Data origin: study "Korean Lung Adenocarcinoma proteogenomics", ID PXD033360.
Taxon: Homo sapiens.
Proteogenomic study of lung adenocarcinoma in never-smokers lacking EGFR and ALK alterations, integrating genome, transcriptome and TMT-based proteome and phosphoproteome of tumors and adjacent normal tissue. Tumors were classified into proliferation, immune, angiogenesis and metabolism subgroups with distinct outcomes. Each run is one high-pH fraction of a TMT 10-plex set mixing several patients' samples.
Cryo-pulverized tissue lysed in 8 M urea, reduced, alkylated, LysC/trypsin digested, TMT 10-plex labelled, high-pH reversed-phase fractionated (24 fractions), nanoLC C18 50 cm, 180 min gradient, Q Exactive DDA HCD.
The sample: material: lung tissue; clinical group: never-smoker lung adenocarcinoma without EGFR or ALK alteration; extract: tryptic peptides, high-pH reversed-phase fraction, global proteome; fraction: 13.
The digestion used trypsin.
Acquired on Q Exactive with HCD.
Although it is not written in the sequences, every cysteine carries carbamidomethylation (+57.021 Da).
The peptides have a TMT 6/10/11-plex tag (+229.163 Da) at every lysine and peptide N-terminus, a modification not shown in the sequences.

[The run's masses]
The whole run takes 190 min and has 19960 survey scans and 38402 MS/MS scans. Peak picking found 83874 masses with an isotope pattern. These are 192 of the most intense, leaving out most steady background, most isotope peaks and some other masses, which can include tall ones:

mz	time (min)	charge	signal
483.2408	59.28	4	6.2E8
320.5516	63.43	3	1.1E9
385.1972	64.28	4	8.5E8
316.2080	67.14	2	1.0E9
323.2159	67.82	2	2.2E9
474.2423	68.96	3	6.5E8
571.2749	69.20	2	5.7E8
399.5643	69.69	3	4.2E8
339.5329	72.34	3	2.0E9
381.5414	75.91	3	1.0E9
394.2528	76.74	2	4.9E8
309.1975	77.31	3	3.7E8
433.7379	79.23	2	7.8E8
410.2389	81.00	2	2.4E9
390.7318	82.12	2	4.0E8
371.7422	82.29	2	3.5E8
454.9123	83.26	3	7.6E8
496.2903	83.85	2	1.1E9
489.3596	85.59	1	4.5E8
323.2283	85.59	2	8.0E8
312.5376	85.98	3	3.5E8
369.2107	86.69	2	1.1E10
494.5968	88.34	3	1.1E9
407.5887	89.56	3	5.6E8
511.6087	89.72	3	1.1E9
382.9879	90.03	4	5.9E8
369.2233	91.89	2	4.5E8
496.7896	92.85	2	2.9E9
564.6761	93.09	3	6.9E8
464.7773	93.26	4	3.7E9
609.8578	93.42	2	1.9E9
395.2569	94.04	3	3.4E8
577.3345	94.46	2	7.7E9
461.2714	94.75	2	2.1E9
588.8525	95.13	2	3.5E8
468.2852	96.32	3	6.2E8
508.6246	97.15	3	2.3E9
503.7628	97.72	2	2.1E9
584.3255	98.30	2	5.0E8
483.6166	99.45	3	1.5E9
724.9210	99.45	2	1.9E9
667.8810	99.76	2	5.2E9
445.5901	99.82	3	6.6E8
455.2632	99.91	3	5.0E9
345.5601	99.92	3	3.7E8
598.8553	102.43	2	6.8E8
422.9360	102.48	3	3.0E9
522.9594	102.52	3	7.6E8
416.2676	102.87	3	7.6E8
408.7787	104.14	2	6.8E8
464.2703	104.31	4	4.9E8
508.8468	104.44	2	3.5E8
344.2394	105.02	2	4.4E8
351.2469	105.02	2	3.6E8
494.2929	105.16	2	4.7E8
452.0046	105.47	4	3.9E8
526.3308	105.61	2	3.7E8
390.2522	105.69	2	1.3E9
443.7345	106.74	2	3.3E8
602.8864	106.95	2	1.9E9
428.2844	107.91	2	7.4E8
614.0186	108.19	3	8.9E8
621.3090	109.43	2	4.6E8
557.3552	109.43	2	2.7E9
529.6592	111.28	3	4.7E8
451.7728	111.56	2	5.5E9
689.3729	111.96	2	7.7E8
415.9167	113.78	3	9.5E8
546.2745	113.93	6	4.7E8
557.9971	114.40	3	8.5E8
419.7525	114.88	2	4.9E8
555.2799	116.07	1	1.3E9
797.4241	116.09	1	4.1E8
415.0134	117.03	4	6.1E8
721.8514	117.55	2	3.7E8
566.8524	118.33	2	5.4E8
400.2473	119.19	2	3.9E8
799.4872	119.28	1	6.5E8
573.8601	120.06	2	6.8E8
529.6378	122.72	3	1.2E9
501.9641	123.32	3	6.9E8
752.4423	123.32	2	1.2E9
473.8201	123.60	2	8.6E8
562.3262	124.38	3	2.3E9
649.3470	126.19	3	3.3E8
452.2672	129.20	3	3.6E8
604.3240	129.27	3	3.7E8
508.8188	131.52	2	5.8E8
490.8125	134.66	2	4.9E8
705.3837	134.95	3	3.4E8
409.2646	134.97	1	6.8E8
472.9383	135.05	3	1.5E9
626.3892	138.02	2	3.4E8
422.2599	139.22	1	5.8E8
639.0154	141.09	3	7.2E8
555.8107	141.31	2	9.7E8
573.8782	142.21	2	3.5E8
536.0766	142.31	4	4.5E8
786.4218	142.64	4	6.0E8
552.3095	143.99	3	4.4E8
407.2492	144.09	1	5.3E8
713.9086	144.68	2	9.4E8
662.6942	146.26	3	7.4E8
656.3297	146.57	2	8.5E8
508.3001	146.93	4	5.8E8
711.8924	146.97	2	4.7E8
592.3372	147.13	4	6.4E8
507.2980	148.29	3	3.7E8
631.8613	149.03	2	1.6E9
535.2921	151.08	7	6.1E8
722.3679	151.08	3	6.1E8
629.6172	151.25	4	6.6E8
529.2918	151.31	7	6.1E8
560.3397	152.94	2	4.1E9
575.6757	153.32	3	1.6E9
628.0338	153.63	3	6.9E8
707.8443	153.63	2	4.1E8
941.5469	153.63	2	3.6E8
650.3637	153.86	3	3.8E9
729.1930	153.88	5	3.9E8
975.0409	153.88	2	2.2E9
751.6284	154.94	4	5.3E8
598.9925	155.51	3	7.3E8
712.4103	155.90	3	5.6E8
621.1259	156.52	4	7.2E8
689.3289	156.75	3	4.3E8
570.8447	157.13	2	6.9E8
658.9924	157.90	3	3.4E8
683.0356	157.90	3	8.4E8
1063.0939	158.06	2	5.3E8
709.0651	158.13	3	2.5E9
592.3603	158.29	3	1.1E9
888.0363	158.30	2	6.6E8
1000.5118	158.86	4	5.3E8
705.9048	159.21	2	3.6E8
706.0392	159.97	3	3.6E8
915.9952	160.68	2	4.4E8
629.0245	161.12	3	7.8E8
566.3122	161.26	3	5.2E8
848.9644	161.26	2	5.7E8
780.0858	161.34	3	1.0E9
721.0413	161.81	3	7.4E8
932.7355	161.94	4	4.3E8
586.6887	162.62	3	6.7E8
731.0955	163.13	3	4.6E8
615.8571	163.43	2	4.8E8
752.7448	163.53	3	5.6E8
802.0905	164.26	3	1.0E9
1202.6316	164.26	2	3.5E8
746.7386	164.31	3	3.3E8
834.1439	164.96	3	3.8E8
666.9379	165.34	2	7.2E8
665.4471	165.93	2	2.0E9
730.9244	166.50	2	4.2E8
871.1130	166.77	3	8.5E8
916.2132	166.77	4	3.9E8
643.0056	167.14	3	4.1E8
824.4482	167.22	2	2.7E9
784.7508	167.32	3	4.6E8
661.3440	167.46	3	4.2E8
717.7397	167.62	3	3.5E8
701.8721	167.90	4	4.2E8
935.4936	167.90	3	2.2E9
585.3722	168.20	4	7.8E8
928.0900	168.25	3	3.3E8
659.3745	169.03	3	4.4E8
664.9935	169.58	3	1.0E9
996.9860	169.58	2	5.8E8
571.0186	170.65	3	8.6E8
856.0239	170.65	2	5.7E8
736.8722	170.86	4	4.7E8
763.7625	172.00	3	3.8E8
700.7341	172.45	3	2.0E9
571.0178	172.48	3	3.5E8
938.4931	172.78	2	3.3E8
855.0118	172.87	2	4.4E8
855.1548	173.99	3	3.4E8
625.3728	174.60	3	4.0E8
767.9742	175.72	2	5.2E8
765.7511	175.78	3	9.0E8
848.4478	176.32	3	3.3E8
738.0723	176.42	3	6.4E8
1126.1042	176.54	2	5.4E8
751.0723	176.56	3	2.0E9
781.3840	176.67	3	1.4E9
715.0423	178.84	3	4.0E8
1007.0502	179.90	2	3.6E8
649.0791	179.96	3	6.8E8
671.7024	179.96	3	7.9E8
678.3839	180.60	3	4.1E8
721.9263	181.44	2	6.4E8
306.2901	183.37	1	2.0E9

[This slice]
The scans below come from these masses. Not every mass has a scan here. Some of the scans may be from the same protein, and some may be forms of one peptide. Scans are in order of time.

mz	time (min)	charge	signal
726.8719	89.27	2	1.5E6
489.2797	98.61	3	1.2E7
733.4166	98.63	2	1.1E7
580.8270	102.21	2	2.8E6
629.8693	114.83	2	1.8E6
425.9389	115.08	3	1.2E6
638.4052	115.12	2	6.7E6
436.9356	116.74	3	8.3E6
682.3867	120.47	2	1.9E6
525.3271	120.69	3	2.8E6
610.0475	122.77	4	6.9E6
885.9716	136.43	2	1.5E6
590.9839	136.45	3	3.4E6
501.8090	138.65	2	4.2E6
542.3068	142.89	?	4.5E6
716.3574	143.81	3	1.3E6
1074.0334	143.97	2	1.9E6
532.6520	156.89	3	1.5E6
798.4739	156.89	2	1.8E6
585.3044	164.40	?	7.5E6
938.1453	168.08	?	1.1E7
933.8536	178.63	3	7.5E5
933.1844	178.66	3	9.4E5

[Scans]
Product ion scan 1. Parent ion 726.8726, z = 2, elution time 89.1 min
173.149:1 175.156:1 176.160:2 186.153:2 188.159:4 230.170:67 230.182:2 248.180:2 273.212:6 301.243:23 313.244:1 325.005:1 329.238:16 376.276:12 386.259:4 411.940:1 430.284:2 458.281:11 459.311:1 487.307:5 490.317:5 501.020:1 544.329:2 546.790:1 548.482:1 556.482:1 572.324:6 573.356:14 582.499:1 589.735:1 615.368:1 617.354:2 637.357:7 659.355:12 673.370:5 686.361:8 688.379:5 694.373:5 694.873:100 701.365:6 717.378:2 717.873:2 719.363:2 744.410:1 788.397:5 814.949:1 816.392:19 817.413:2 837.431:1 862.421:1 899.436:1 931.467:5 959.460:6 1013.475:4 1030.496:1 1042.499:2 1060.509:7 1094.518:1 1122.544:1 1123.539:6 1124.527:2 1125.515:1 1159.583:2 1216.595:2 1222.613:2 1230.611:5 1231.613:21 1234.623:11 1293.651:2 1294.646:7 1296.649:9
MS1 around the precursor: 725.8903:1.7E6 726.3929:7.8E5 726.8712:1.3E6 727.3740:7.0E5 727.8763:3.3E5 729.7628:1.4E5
What it could be:
  VENEDM[+15.9949]NK	firm
From: Septin-2 (SEPTIN2, Q15019)
Ions assigned:
376.276,y1
490.317,y2
637.357,y3
329.238,b1
458.281,b2
572.324,b3
701.365,b4
816.392,b5
573.356,y3-CH4SO
688.379,y4-CH4SO
931.467,y6-CH4SO
1060.509,y7-CH4SO
899.436,b6-CH4SO
1013.475,b7-CH4SO
301.243,a1
430.284,a2
544.329,a3
673.370,a4
788.397,a5
694.873,precursor-CH4SO^2
717.873,precursor-H2O^2
230.170,intact tag

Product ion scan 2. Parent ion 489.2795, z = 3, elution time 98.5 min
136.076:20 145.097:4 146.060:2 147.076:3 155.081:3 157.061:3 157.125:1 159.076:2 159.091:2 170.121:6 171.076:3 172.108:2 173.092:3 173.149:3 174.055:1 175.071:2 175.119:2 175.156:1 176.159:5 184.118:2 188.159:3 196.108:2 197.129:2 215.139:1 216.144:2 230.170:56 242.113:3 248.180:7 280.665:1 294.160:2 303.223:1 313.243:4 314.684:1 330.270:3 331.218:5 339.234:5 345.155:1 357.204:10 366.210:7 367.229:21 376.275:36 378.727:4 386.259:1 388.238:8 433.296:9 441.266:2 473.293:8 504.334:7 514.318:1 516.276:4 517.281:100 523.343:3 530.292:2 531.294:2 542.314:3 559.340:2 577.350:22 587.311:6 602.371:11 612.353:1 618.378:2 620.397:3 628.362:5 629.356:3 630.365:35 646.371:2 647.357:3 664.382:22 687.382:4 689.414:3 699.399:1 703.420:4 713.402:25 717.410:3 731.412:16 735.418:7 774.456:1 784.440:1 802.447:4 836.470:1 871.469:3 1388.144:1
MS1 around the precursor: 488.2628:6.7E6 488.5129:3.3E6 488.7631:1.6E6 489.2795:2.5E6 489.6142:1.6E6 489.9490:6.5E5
What it could be:
  TGEITASSNK	firm
From: Nuclear protein localization protein 4 homolog (NPLOC4, Q8TAT6)
Ions assigned:
376.275,y1
577.350,y3
664.382,y4
735.418,y5
836.470,y6
331.218,b1
388.238,b2
517.281,b3
630.365,b4
731.412,b5
802.447,b6
473.293,y2-NH3
559.340,y3-H2O
280.665,y3-NH3^2
646.371,y4-H2O
647.357,y4-NH3
717.410,y5-H2O
612.353,b4-H2O
713.402,b5-H2O
784.440,b6-H2O
871.469,b7-H2O
303.223,a1
602.371,a4
703.420,a5
774.456,a6
145.097,internal TA-CO
147.076,internal SS-CO
155.081,internal TA-H2O
157.061,internal SS-H2O
159.076,internal AS
173.092,internal TA
175.071,internal SS
197.129,internal IT-H2O
215.139,internal IT
230.170,intact tag
Apparently also in the isolation window: HYGPGWVSM[+15.9949]ANAGK [z=4] - y2 433.296, y3 504.334, b2 530.292, b3 587.311, y4 618.378, y5 689.414

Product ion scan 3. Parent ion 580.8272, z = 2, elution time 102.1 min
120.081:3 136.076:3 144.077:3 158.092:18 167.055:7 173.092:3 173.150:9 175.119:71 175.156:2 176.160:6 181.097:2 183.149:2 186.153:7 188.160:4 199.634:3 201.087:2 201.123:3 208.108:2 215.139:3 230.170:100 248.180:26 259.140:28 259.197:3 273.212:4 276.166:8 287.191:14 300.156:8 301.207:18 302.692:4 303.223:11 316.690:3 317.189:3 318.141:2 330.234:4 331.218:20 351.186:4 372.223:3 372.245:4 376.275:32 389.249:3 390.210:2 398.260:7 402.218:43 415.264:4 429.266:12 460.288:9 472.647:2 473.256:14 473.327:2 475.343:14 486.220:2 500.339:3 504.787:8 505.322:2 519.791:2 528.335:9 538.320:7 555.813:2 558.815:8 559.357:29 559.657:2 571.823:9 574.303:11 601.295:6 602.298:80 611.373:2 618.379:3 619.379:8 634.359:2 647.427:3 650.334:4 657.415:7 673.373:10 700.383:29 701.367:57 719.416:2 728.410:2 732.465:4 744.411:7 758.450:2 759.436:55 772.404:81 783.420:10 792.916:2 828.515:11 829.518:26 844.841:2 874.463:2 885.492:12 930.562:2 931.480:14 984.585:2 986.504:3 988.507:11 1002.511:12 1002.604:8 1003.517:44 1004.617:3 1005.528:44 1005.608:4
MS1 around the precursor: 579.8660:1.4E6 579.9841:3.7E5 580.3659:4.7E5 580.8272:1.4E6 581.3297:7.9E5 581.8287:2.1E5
What it could be:
  GDAEVAITR	firm
From: ABC-type organic anion transporter ABCA8 (ABCA8, O94911)
Ions assigned:
175.119,y1
276.166,y2
389.249,y3
460.288,y4
559.357,y5
759.436,y7
874.463,y8
287.191,b1
402.218,b2
473.256,b3
602.298,b4
701.367,b5
772.404,b6
885.492,b7
158.092,y1-NH3
259.140,y2-NH3
372.223,y3-NH3
259.197,a1
574.303,a4
673.373,a5
744.411,a6
571.823,precursor-H2O^2
173.092,internal AE-CO
201.087,internal AE
215.139,internal IT
300.156,internal AEV
230.170,intact tag

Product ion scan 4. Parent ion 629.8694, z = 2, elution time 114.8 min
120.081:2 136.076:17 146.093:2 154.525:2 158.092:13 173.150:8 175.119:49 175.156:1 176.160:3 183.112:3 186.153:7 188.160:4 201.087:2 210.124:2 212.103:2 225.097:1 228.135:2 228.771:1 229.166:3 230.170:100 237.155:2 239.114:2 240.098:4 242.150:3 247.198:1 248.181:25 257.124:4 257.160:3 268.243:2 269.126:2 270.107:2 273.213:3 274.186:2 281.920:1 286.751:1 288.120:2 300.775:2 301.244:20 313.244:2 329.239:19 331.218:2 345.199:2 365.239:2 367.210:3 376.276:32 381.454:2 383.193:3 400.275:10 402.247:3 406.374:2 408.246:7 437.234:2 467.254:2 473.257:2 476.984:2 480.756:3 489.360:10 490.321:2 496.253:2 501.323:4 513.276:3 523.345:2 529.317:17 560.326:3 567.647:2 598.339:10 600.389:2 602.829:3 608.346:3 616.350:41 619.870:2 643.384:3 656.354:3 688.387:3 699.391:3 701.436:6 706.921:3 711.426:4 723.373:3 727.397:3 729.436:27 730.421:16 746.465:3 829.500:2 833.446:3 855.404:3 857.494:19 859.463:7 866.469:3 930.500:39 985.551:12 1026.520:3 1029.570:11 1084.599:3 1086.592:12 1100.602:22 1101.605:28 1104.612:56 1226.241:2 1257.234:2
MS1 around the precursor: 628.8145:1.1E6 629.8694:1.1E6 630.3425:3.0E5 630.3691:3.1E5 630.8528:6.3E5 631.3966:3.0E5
What it could be:
  VAESLQQVR	firm
From: Signal transducer and activator of transcription 1-alpha/beta (STAT1, P42224)
Ions assigned:
175.119,y1
274.186,y2
402.247,y3
643.384,y5
730.421,y6
859.463,y7
930.500,y8
329.239,b1
400.275,b2
529.317,b3
616.350,b4
729.436,b5
857.494,b6
985.551,b7
158.092,y1-NH3
257.160,y2-NH3
513.276,y4-NH3
598.339,b4-H2O
711.426,b5-H2O
301.244,a1
501.323,a3
701.436,a5
829.500,a6
270.107,internal AES-H2O
288.120,internal AES
230.170,intact tag

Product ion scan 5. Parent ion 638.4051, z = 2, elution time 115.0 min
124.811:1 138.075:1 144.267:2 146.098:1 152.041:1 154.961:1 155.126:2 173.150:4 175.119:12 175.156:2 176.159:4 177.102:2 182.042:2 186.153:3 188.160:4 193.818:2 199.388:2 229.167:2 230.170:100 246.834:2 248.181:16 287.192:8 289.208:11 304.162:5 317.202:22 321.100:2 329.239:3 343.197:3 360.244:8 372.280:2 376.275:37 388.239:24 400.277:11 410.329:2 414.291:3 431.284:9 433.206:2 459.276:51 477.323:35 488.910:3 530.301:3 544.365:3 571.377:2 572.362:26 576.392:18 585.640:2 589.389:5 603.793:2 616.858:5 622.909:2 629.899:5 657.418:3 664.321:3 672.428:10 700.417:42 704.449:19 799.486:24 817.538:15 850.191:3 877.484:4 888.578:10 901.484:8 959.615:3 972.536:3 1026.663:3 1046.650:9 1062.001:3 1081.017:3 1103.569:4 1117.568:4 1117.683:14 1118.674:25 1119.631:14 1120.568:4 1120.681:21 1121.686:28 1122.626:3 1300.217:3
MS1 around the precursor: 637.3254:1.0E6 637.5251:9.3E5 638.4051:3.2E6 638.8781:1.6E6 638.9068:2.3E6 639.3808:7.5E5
What it could be:
  SAALQVTK	firm
From: Proline-rich protein PRCC (PRCC, Q92733)
Ions assigned:
376.275,y1
477.323,y2
576.392,y3
704.449,y4
817.538,y5
888.578,y6
959.615,y7
317.202,b1
388.239,b2
459.276,b3
572.362,b4
700.417,b5
799.486,b6
289.208,a1
360.244,a2
431.284,a3
544.365,a4
672.428,a5
230.170,intact tag

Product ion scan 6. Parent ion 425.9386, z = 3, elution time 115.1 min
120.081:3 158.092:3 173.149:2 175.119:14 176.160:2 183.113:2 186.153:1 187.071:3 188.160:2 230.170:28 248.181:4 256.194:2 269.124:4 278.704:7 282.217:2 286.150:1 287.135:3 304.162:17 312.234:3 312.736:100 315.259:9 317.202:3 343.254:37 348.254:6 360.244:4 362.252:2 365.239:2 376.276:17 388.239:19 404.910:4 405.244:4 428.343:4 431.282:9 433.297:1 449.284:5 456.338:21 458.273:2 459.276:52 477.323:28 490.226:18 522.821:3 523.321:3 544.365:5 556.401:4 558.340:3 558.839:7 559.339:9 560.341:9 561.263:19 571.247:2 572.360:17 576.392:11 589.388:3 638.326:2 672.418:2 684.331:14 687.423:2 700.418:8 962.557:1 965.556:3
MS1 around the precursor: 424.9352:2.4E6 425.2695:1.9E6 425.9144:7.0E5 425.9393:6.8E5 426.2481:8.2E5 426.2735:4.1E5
Same neutral mass as scan 5, at another charge and at about the same time. Recurring here: scan 5's b1, b2, b3, b4, b5, y1, y2 and y3.
What it could be:
  SAALQVTK	firm
From: Proline-rich protein PRCC (PRCC, Q92733)
Ions assigned:
376.276,y1
477.323,y2
576.392,y3
317.202,b1
388.239,b2
459.276,b3
572.360,b4
700.418,b5
687.423,y4-NH3
360.244,a2
431.282,a3
544.365,a4
230.170,intact tag

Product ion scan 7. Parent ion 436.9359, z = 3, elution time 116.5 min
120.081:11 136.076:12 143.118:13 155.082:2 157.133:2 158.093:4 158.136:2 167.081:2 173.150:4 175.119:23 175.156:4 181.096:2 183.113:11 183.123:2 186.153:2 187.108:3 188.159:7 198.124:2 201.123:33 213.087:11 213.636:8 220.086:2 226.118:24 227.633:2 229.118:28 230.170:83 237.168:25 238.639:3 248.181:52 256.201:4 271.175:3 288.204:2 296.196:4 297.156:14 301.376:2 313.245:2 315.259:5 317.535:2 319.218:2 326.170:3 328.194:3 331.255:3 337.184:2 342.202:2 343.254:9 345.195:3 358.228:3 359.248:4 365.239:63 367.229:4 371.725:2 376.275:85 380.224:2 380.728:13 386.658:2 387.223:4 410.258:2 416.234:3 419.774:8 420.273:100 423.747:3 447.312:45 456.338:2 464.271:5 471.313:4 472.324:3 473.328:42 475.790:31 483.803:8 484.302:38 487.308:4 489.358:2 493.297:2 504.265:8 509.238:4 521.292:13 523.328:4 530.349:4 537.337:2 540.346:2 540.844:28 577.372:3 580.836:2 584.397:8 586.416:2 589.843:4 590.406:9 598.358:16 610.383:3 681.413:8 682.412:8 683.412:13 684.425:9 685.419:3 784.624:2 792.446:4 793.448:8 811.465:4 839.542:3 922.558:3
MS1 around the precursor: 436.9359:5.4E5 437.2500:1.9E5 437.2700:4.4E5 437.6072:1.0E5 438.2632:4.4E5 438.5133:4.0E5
What it could be: unidentified

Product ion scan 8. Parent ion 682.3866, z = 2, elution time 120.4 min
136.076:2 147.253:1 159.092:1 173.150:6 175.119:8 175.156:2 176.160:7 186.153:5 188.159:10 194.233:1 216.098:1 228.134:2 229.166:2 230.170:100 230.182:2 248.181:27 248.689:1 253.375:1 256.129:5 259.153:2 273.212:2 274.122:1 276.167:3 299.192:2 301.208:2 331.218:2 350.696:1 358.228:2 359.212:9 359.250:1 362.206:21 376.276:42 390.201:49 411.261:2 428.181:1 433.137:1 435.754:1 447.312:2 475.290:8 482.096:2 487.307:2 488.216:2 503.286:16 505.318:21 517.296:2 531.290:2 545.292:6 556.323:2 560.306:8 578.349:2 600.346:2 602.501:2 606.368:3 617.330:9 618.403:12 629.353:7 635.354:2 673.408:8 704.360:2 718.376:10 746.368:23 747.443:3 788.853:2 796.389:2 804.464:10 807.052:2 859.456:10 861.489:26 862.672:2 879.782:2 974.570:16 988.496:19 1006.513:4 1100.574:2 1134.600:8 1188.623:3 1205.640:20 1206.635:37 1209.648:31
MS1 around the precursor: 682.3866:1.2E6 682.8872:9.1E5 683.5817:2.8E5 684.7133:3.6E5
What it could be:
  CIGGEIEK	firm
From: Phospholipid-transporting ATPase IF (ATP11B, Q9Y2G3)
Ions assigned:
376.276,y1
505.318,y2
618.403,y3
747.443,y4
804.464,y5
861.489,y6
974.570,y7
390.201,b1
503.286,b2
560.306,b3
617.330,b4
746.368,b5
859.456,b6
988.496,b7
359.250,y1-NH3
487.307,y2-H2O
362.206,a1
475.290,a2
718.376,a5
228.134,internal IGG
230.170,intact tag

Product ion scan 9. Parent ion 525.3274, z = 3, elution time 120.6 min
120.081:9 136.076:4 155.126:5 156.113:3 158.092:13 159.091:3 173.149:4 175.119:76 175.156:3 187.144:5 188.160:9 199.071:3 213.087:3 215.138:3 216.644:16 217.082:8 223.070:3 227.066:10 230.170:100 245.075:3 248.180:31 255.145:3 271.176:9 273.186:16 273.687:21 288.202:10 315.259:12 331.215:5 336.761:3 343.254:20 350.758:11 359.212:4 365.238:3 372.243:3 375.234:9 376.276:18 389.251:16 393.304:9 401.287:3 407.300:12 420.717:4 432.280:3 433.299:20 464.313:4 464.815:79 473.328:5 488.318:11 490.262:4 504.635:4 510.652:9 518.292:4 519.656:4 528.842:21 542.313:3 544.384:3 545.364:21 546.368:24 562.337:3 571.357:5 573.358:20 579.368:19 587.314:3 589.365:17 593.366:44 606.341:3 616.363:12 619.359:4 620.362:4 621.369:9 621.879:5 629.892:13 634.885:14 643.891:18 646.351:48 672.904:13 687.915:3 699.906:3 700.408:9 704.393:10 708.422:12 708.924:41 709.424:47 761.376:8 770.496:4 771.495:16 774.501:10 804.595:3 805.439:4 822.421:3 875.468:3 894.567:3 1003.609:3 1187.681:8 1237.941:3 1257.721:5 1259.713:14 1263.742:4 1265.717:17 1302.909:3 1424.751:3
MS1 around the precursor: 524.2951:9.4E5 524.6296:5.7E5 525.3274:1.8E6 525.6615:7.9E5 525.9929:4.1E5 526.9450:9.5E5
What it could be:
  IKLDQETLR	firm
From: Ras-related protein Rab-32 (RAB32, Q13637)
Ions assigned:
175.119,y1
288.202,y2
389.251,y3
518.292,y4
646.351,y5
761.376,y6
616.363,y8^2
343.254,b1
350.758,b2^2
407.300,b3^2
464.815,b4^2
528.842,b5^2
593.366,b6^2
643.891,b7^2
158.092,y1-NH3
271.176,y2-NH3
634.885,b7-H2O^2
315.259,a1
519.656,precursor-NH3^3
230.170,intact tag

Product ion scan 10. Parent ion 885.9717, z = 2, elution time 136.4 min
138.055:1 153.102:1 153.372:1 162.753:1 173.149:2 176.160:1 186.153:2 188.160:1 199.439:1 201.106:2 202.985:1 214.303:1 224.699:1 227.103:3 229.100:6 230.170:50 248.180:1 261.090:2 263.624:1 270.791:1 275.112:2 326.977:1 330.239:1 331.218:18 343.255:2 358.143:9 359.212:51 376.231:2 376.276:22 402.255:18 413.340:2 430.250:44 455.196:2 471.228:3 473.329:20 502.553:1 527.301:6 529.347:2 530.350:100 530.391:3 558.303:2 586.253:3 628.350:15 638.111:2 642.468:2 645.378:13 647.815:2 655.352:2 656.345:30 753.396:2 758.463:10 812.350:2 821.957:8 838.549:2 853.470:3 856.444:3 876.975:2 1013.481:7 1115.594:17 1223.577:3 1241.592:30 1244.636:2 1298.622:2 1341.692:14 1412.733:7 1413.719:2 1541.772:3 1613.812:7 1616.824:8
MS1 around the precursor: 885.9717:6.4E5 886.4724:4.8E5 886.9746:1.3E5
What it could be:
  EAPEPMELDGPK	firm
From: Signal transducer and activator of transcription 1-alpha/beta (STAT1, P42224)
Ions assigned:
376.276,y1
473.329,y2
530.350,y3
645.378,y4
758.463,y5
1115.594,y8
558.303,y8^2
1244.636,y9
1341.692,y10
1412.733,y11
359.212,b1
430.250,b2
527.301,b3
656.345,b4
753.396,b5
1013.481,b7
1241.592,b9
1298.622,b10
628.350,y4-NH3
1223.577,b9-H2O
331.218,a1
402.255,a2
876.975,precursor-H2O^2
201.106,internal PM-CO
227.103,internal PE
229.100,internal PM
261.090,internal ME
358.143,internal EPM
455.196,internal PEPM
471.228,internal PMEL
586.253,internal PMELD
230.170,intact tag

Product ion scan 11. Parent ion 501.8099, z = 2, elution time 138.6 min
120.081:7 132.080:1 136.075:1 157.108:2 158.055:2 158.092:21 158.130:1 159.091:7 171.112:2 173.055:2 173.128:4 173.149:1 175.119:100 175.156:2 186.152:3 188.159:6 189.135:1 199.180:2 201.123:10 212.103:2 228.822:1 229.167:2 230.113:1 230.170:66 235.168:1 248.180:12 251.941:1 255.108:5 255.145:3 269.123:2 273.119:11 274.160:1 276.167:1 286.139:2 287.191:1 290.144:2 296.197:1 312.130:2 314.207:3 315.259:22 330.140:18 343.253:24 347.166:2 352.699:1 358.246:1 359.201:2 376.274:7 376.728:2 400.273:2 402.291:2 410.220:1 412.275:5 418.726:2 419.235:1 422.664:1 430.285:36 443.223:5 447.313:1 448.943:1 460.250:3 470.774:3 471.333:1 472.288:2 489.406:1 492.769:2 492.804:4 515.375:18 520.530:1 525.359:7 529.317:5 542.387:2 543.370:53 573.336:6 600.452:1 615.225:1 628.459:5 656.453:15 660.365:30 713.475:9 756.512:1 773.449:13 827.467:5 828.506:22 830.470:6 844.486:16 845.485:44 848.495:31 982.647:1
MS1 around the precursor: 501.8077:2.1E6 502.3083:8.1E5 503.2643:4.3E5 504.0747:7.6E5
What it could be:
  LSLIGDR	firm
From: Protein furry homolog-like (FRYL, O94915)
Ions assigned:
175.119,y1
290.144,y2
347.166,y3
460.250,y4
573.336,y5
660.365,y6
343.253,b1
430.285,b2
543.370,b3
656.453,b4
713.475,b5
828.506,b6
157.108,y1-H2O
158.092,y1-NH3
273.119,y2-NH3
330.140,y3-NH3
443.223,y4-NH3
412.275,b2-H2O
525.359,b3-H2O
315.259,a1
402.291,a2
515.375,a3
628.459,a4
492.804,precursor-H2O^2
171.112,internal IG
173.055,internal GD
173.128,internal SL-CO
201.123,internal SL
286.139,internal IGD
296.197,internal SLI-H2O
314.207,internal SLI
230.170,intact tag

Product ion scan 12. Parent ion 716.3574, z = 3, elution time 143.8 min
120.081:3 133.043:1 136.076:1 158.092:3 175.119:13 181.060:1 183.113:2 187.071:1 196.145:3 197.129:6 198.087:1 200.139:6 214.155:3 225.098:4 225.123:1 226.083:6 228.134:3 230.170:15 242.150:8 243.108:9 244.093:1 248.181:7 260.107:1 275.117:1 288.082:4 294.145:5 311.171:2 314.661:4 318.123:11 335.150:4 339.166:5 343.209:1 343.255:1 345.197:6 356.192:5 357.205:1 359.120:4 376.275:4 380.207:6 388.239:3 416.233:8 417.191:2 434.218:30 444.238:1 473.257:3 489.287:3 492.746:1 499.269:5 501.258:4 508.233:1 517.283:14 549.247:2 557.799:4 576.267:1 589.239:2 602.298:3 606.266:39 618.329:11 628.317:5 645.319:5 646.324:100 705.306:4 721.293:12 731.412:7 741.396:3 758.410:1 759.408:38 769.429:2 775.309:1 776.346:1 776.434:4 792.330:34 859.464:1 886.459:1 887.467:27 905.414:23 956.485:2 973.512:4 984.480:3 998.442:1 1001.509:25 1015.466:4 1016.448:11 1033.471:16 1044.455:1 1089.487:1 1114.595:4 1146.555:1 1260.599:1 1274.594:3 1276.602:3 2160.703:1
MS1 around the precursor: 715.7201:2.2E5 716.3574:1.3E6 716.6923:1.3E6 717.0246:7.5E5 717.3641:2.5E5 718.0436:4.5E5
What it could be:
  DATEIQNIQIADGDVCR	firm
From: Vacuolar protein sorting-associated protein 26C (VPS26C, O14972)
Ions assigned:
175.119,y1
335.150,y2
434.218,y3
549.247,y4
606.266,y5
721.293,y6
792.330,y7
905.414,y8
1033.471,y9
1146.555,y10
1260.599,y11
345.197,b1
416.233,b2
517.283,b3
646.324,b4
759.408,b5
887.467,b6
1001.509,b7
1114.595,b8
158.092,y1-NH3
318.123,y2-NH3
417.191,y3-NH3
589.239,y5-NH3
775.309,y7-NH3
1015.466,y9-H2O
1016.448,y9-NH3
508.233,y9-H2O^2
499.269,b3-H2O
628.317,b4-H2O
741.396,b5-H2O
984.480,b7-NH3
388.239,a2
489.287,a3
618.329,a4
731.412,a5
973.512,a7
187.071,internal AD
200.139,internal NI-CO
214.155,internal IQ-CO
228.134,internal NI
242.150,internal IQ
243.108,internal QN
244.093,internal ADG
260.107,internal VC
288.082,internal DGD
356.192,internal IQN
359.120,internal ADGD
133.043,Imm-C(cam)
230.170,intact tag

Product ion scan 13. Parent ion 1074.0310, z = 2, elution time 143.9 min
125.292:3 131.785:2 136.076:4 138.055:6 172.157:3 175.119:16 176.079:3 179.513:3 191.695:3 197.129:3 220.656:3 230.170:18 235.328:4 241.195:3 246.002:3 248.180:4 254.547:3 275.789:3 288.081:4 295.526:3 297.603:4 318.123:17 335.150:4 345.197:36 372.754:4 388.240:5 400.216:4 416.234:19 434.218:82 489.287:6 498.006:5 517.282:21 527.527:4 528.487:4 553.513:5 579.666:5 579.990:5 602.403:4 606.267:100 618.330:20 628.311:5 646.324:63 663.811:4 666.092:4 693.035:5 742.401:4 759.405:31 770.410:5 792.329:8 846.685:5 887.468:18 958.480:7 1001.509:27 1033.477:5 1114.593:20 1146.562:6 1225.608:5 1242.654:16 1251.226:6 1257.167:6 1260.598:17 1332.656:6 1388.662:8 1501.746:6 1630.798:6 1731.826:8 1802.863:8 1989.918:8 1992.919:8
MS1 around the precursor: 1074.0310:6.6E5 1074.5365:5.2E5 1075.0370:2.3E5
Same neutral mass as scan 12, in a different charge state and at about the same time. Shared peaks include scan 12's y1, y2, y3, y5, y7, y9, y10 and y11.
What it could be:
  DATEIQNIQIADGDVCR	firm
From: Vacuolar protein sorting-associated protein 26C (VPS26C, O14972)
Ions assigned:
175.119,y1
335.150,y2
434.218,y3
606.267,y5
792.329,y7
1033.477,y9
1146.562,y10
1260.598,y11
1388.662,y12
1501.746,y13
1630.798,y14
1731.826,y15
1802.863,y16
345.197,b1
416.234,b2
517.282,b3
646.324,b4
759.405,b5
887.468,b6
1001.509,b7
1114.593,b8
1242.654,b9
318.123,y2-NH3
628.311,b4-H2O
388.240,a2
489.287,a3
618.330,a4
288.081,internal DGD
230.170,intact tag

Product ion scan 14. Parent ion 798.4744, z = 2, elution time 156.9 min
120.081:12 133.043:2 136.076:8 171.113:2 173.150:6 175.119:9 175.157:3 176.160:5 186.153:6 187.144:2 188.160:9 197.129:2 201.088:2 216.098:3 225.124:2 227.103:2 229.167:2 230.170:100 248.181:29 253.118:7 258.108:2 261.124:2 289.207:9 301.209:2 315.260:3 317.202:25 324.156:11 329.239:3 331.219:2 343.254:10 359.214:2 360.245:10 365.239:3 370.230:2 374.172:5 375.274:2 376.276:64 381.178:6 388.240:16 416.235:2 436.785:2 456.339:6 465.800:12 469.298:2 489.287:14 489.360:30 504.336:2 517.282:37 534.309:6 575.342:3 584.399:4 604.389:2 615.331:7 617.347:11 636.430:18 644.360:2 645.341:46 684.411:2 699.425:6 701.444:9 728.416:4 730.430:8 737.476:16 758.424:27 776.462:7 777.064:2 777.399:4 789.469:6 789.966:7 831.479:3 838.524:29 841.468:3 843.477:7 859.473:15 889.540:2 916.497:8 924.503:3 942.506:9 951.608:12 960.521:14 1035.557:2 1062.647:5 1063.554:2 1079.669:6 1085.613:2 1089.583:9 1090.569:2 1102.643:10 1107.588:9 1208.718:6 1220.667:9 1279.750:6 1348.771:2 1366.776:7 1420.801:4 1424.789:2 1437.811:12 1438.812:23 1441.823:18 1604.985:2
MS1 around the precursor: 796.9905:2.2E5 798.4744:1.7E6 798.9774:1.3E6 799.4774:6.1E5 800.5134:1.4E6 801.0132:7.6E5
What it could be:
  SAEQLTTFLK	firm
From: Protein furry homolog-like (FRYL, O94915)
Ions assigned:
376.276,y1
489.360,y2
636.430,y3
737.476,y4
838.524,y5
951.608,y6
1079.669,y7
1208.718,y8
1279.750,y9
317.202,b1
388.240,b2
517.282,b3
645.341,b4
758.424,b5
859.473,b6
960.521,b7
1107.588,b8
1220.667,b9
1062.647,y7-NH3
370.230,b2-H2O
841.468,b6-H2O
942.506,b7-H2O
1089.583,b8-H2O
1090.569,b8-NH3
289.207,a1
360.245,a2
489.287,a3
617.347,a4
730.430,a5
831.479,a6
789.469,precursor-H2O^2
789.966,precursor-NH3^2
201.088,internal AE
258.108,internal EQ
120.081,Imm-F
230.170,intact tag

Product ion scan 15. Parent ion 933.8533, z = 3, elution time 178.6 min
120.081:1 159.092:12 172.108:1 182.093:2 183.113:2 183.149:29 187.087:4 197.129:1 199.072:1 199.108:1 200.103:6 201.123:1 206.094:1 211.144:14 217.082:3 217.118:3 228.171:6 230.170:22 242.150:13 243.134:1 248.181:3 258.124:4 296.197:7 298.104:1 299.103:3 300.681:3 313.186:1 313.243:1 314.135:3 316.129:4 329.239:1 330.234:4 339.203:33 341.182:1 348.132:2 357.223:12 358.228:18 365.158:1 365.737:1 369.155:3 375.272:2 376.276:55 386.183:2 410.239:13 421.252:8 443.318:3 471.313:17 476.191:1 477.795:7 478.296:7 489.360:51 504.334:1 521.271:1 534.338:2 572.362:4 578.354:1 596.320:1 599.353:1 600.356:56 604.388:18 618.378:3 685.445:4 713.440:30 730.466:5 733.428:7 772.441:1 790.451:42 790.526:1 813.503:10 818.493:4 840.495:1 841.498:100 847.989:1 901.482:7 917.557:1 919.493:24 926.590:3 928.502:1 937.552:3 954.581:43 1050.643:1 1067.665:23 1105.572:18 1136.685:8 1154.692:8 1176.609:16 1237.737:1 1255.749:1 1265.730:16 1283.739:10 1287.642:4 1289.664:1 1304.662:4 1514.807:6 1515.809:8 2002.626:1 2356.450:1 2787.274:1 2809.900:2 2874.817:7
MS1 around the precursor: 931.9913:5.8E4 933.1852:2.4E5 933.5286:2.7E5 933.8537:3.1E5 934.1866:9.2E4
What it could be:
  QLELQILSEPIQAWEGEDIK picked at isotope +2	firm
From: Rho guanine nucleotide exchange factor 6 (ARHGEF6, Q15052)
Ions assigned:
376.276,y1
489.360,y2
604.388,y3
733.428,y4
790.451,y5
919.493,y6
1105.572,y7
1176.609,y8
1304.662,y9
1514.807,y11
358.228,b1
471.313,b2
600.356,b3
713.440,b4
841.498,b5
954.581,b6
1067.665,b7
1154.692,b8
1283.739,b9
772.441,y5-H2O
901.482,y6-H2O
1287.642,y9-NH3
937.552,b6-NH3
1050.643,b7-NH3
1136.685,b8-H2O
1265.730,b9-H2O
330.234,a1
443.318,a2
572.362,a3
685.445,a4
813.503,a5
926.590,a6
1255.749,a9
172.108,internal QA-CO
183.113,internal LS-H2O
183.149,internal PI-CO
199.072,internal SE-H2O
200.103,internal QA
201.123,internal LS
211.144,internal PI
217.082,internal SE
242.150,internal LQ
243.134,internal LE
258.124,internal AW
313.186,internal IQA
314.135,internal SEP
316.129,internal WE
339.203,internal PIQ
386.183,internal QAW
410.239,internal PIQA
596.320,internal PIQAW
159.092,Imm-W
230.170,intact tag
1515.809,y11 M+1

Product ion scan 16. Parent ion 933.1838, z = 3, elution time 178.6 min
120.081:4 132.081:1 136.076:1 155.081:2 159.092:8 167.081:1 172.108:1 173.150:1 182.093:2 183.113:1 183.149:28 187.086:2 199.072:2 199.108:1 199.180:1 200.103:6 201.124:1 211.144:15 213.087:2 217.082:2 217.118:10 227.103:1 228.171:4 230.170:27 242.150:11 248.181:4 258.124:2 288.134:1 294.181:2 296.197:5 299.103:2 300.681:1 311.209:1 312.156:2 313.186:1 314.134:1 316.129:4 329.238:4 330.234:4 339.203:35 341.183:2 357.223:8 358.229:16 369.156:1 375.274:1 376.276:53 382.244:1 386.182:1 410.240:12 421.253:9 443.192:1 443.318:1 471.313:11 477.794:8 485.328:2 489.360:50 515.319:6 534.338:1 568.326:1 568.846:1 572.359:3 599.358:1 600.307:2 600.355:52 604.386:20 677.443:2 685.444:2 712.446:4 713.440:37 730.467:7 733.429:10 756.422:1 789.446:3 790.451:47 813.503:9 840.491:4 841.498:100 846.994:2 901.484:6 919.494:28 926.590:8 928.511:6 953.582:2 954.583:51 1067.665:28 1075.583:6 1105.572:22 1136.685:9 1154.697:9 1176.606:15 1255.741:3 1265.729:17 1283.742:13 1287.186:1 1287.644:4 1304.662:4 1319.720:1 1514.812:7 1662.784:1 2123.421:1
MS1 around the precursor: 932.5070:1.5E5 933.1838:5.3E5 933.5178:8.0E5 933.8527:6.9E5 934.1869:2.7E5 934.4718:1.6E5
What it could be:
  QLELQILSEPIQAWEGEDIK	firm
From: Rho guanine nucleotide exchange factor 6 (ARHGEF6, Q15052)
Ions assigned:
376.276,y1
489.360,y2
604.386,y3
733.429,y4
790.451,y5
919.494,y6
1105.572,y7
1176.606,y8
1304.662,y9
1514.812,y11
358.229,b1
471.313,b2
600.355,b3
713.440,b4
841.498,b5
954.583,b6
1067.665,b7
1154.697,b8
1283.742,b9
294.181,y3-NH3^2
901.484,y6-H2O
1287.644,y9-NH3
1136.685,b8-H2O
1265.729,b9-H2O
330.234,a1
443.318,a2
572.359,a3
685.444,a4
813.503,a5
926.590,a6
1255.741,a9
172.108,internal QA-CO
183.113,internal LS-H2O
183.149,internal PI-CO
199.072,internal SE-H2O
199.108,internal EP-CO
200.103,internal QA
201.124,internal LS
211.144,internal PI
217.082,internal SE
227.103,internal EP
242.150,internal LQ
258.124,internal AW
288.134,internal WE-CO
313.186,internal IQA
314.134,internal SEP
316.129,internal WE
339.203,internal PIQ
386.182,internal QAW
410.240,internal PIQA
159.092,Imm-W
230.170,intact tag

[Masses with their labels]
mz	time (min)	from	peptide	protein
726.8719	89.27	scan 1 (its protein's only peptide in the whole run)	VENEDM[+15.9949]NK	SEPTIN2 (rests on one peptide)
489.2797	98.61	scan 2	TGEITASSNK	NPLOC4
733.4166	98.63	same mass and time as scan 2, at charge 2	TGEITASSNK	NPLOC4
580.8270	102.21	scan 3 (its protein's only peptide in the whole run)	GDAEVAITR	ABCA8 (rests on one peptide)
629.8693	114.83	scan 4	VAESLQQVR	STAT1
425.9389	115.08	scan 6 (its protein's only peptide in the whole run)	SAALQVTK	PRCC (rests on one peptide)
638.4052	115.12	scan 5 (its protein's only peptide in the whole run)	SAALQVTK	PRCC (rests on one peptide)
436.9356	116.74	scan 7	unknown	-
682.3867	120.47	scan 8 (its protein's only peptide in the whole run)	CIGGEIEK	ATP11B (rests on one peptide)
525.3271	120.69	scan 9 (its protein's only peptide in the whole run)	IKLDQETLR	RAB32 (rests on one peptide)
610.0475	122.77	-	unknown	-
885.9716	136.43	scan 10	EAPEPMELDGPK	STAT1
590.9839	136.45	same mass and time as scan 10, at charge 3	EAPEPMELDGPK	STAT1
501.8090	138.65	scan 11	LSLIGDR	FRYL
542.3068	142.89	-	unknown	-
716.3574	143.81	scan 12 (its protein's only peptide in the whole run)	DATEIQNIQIADGDVCR	VPS26C (rests on one peptide)
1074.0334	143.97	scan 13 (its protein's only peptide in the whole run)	DATEIQNIQIADGDVCR	VPS26C (rests on one peptide)
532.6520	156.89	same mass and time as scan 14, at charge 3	SAEQLTTFLK	FRYL
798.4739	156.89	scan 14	SAEQLTTFLK	FRYL
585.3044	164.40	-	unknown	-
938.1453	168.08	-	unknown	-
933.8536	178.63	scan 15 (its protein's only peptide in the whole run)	QLELQILSEPIQAWEGEDIK picked at isotope +2	ARHGEF6 (rests on one peptide)
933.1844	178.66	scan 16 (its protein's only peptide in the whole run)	QLELQILSEPIQAWEGEDIK	ARHGEF6 (rests on one peptide)

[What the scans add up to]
- Scans 4 and 10: 2 peptides of Signal transducer and activator of transcription 1-alpha/beta (STAT1, P42224). These scans cover residues 266-274 and 686-697 of its 750 residues.
- Scans 11 and 14: 2 peptides of Protein furry homolog-like (FRYL, O94915). These scans cover residues 1780-1789 and 1944-1950 of its 3013 residues.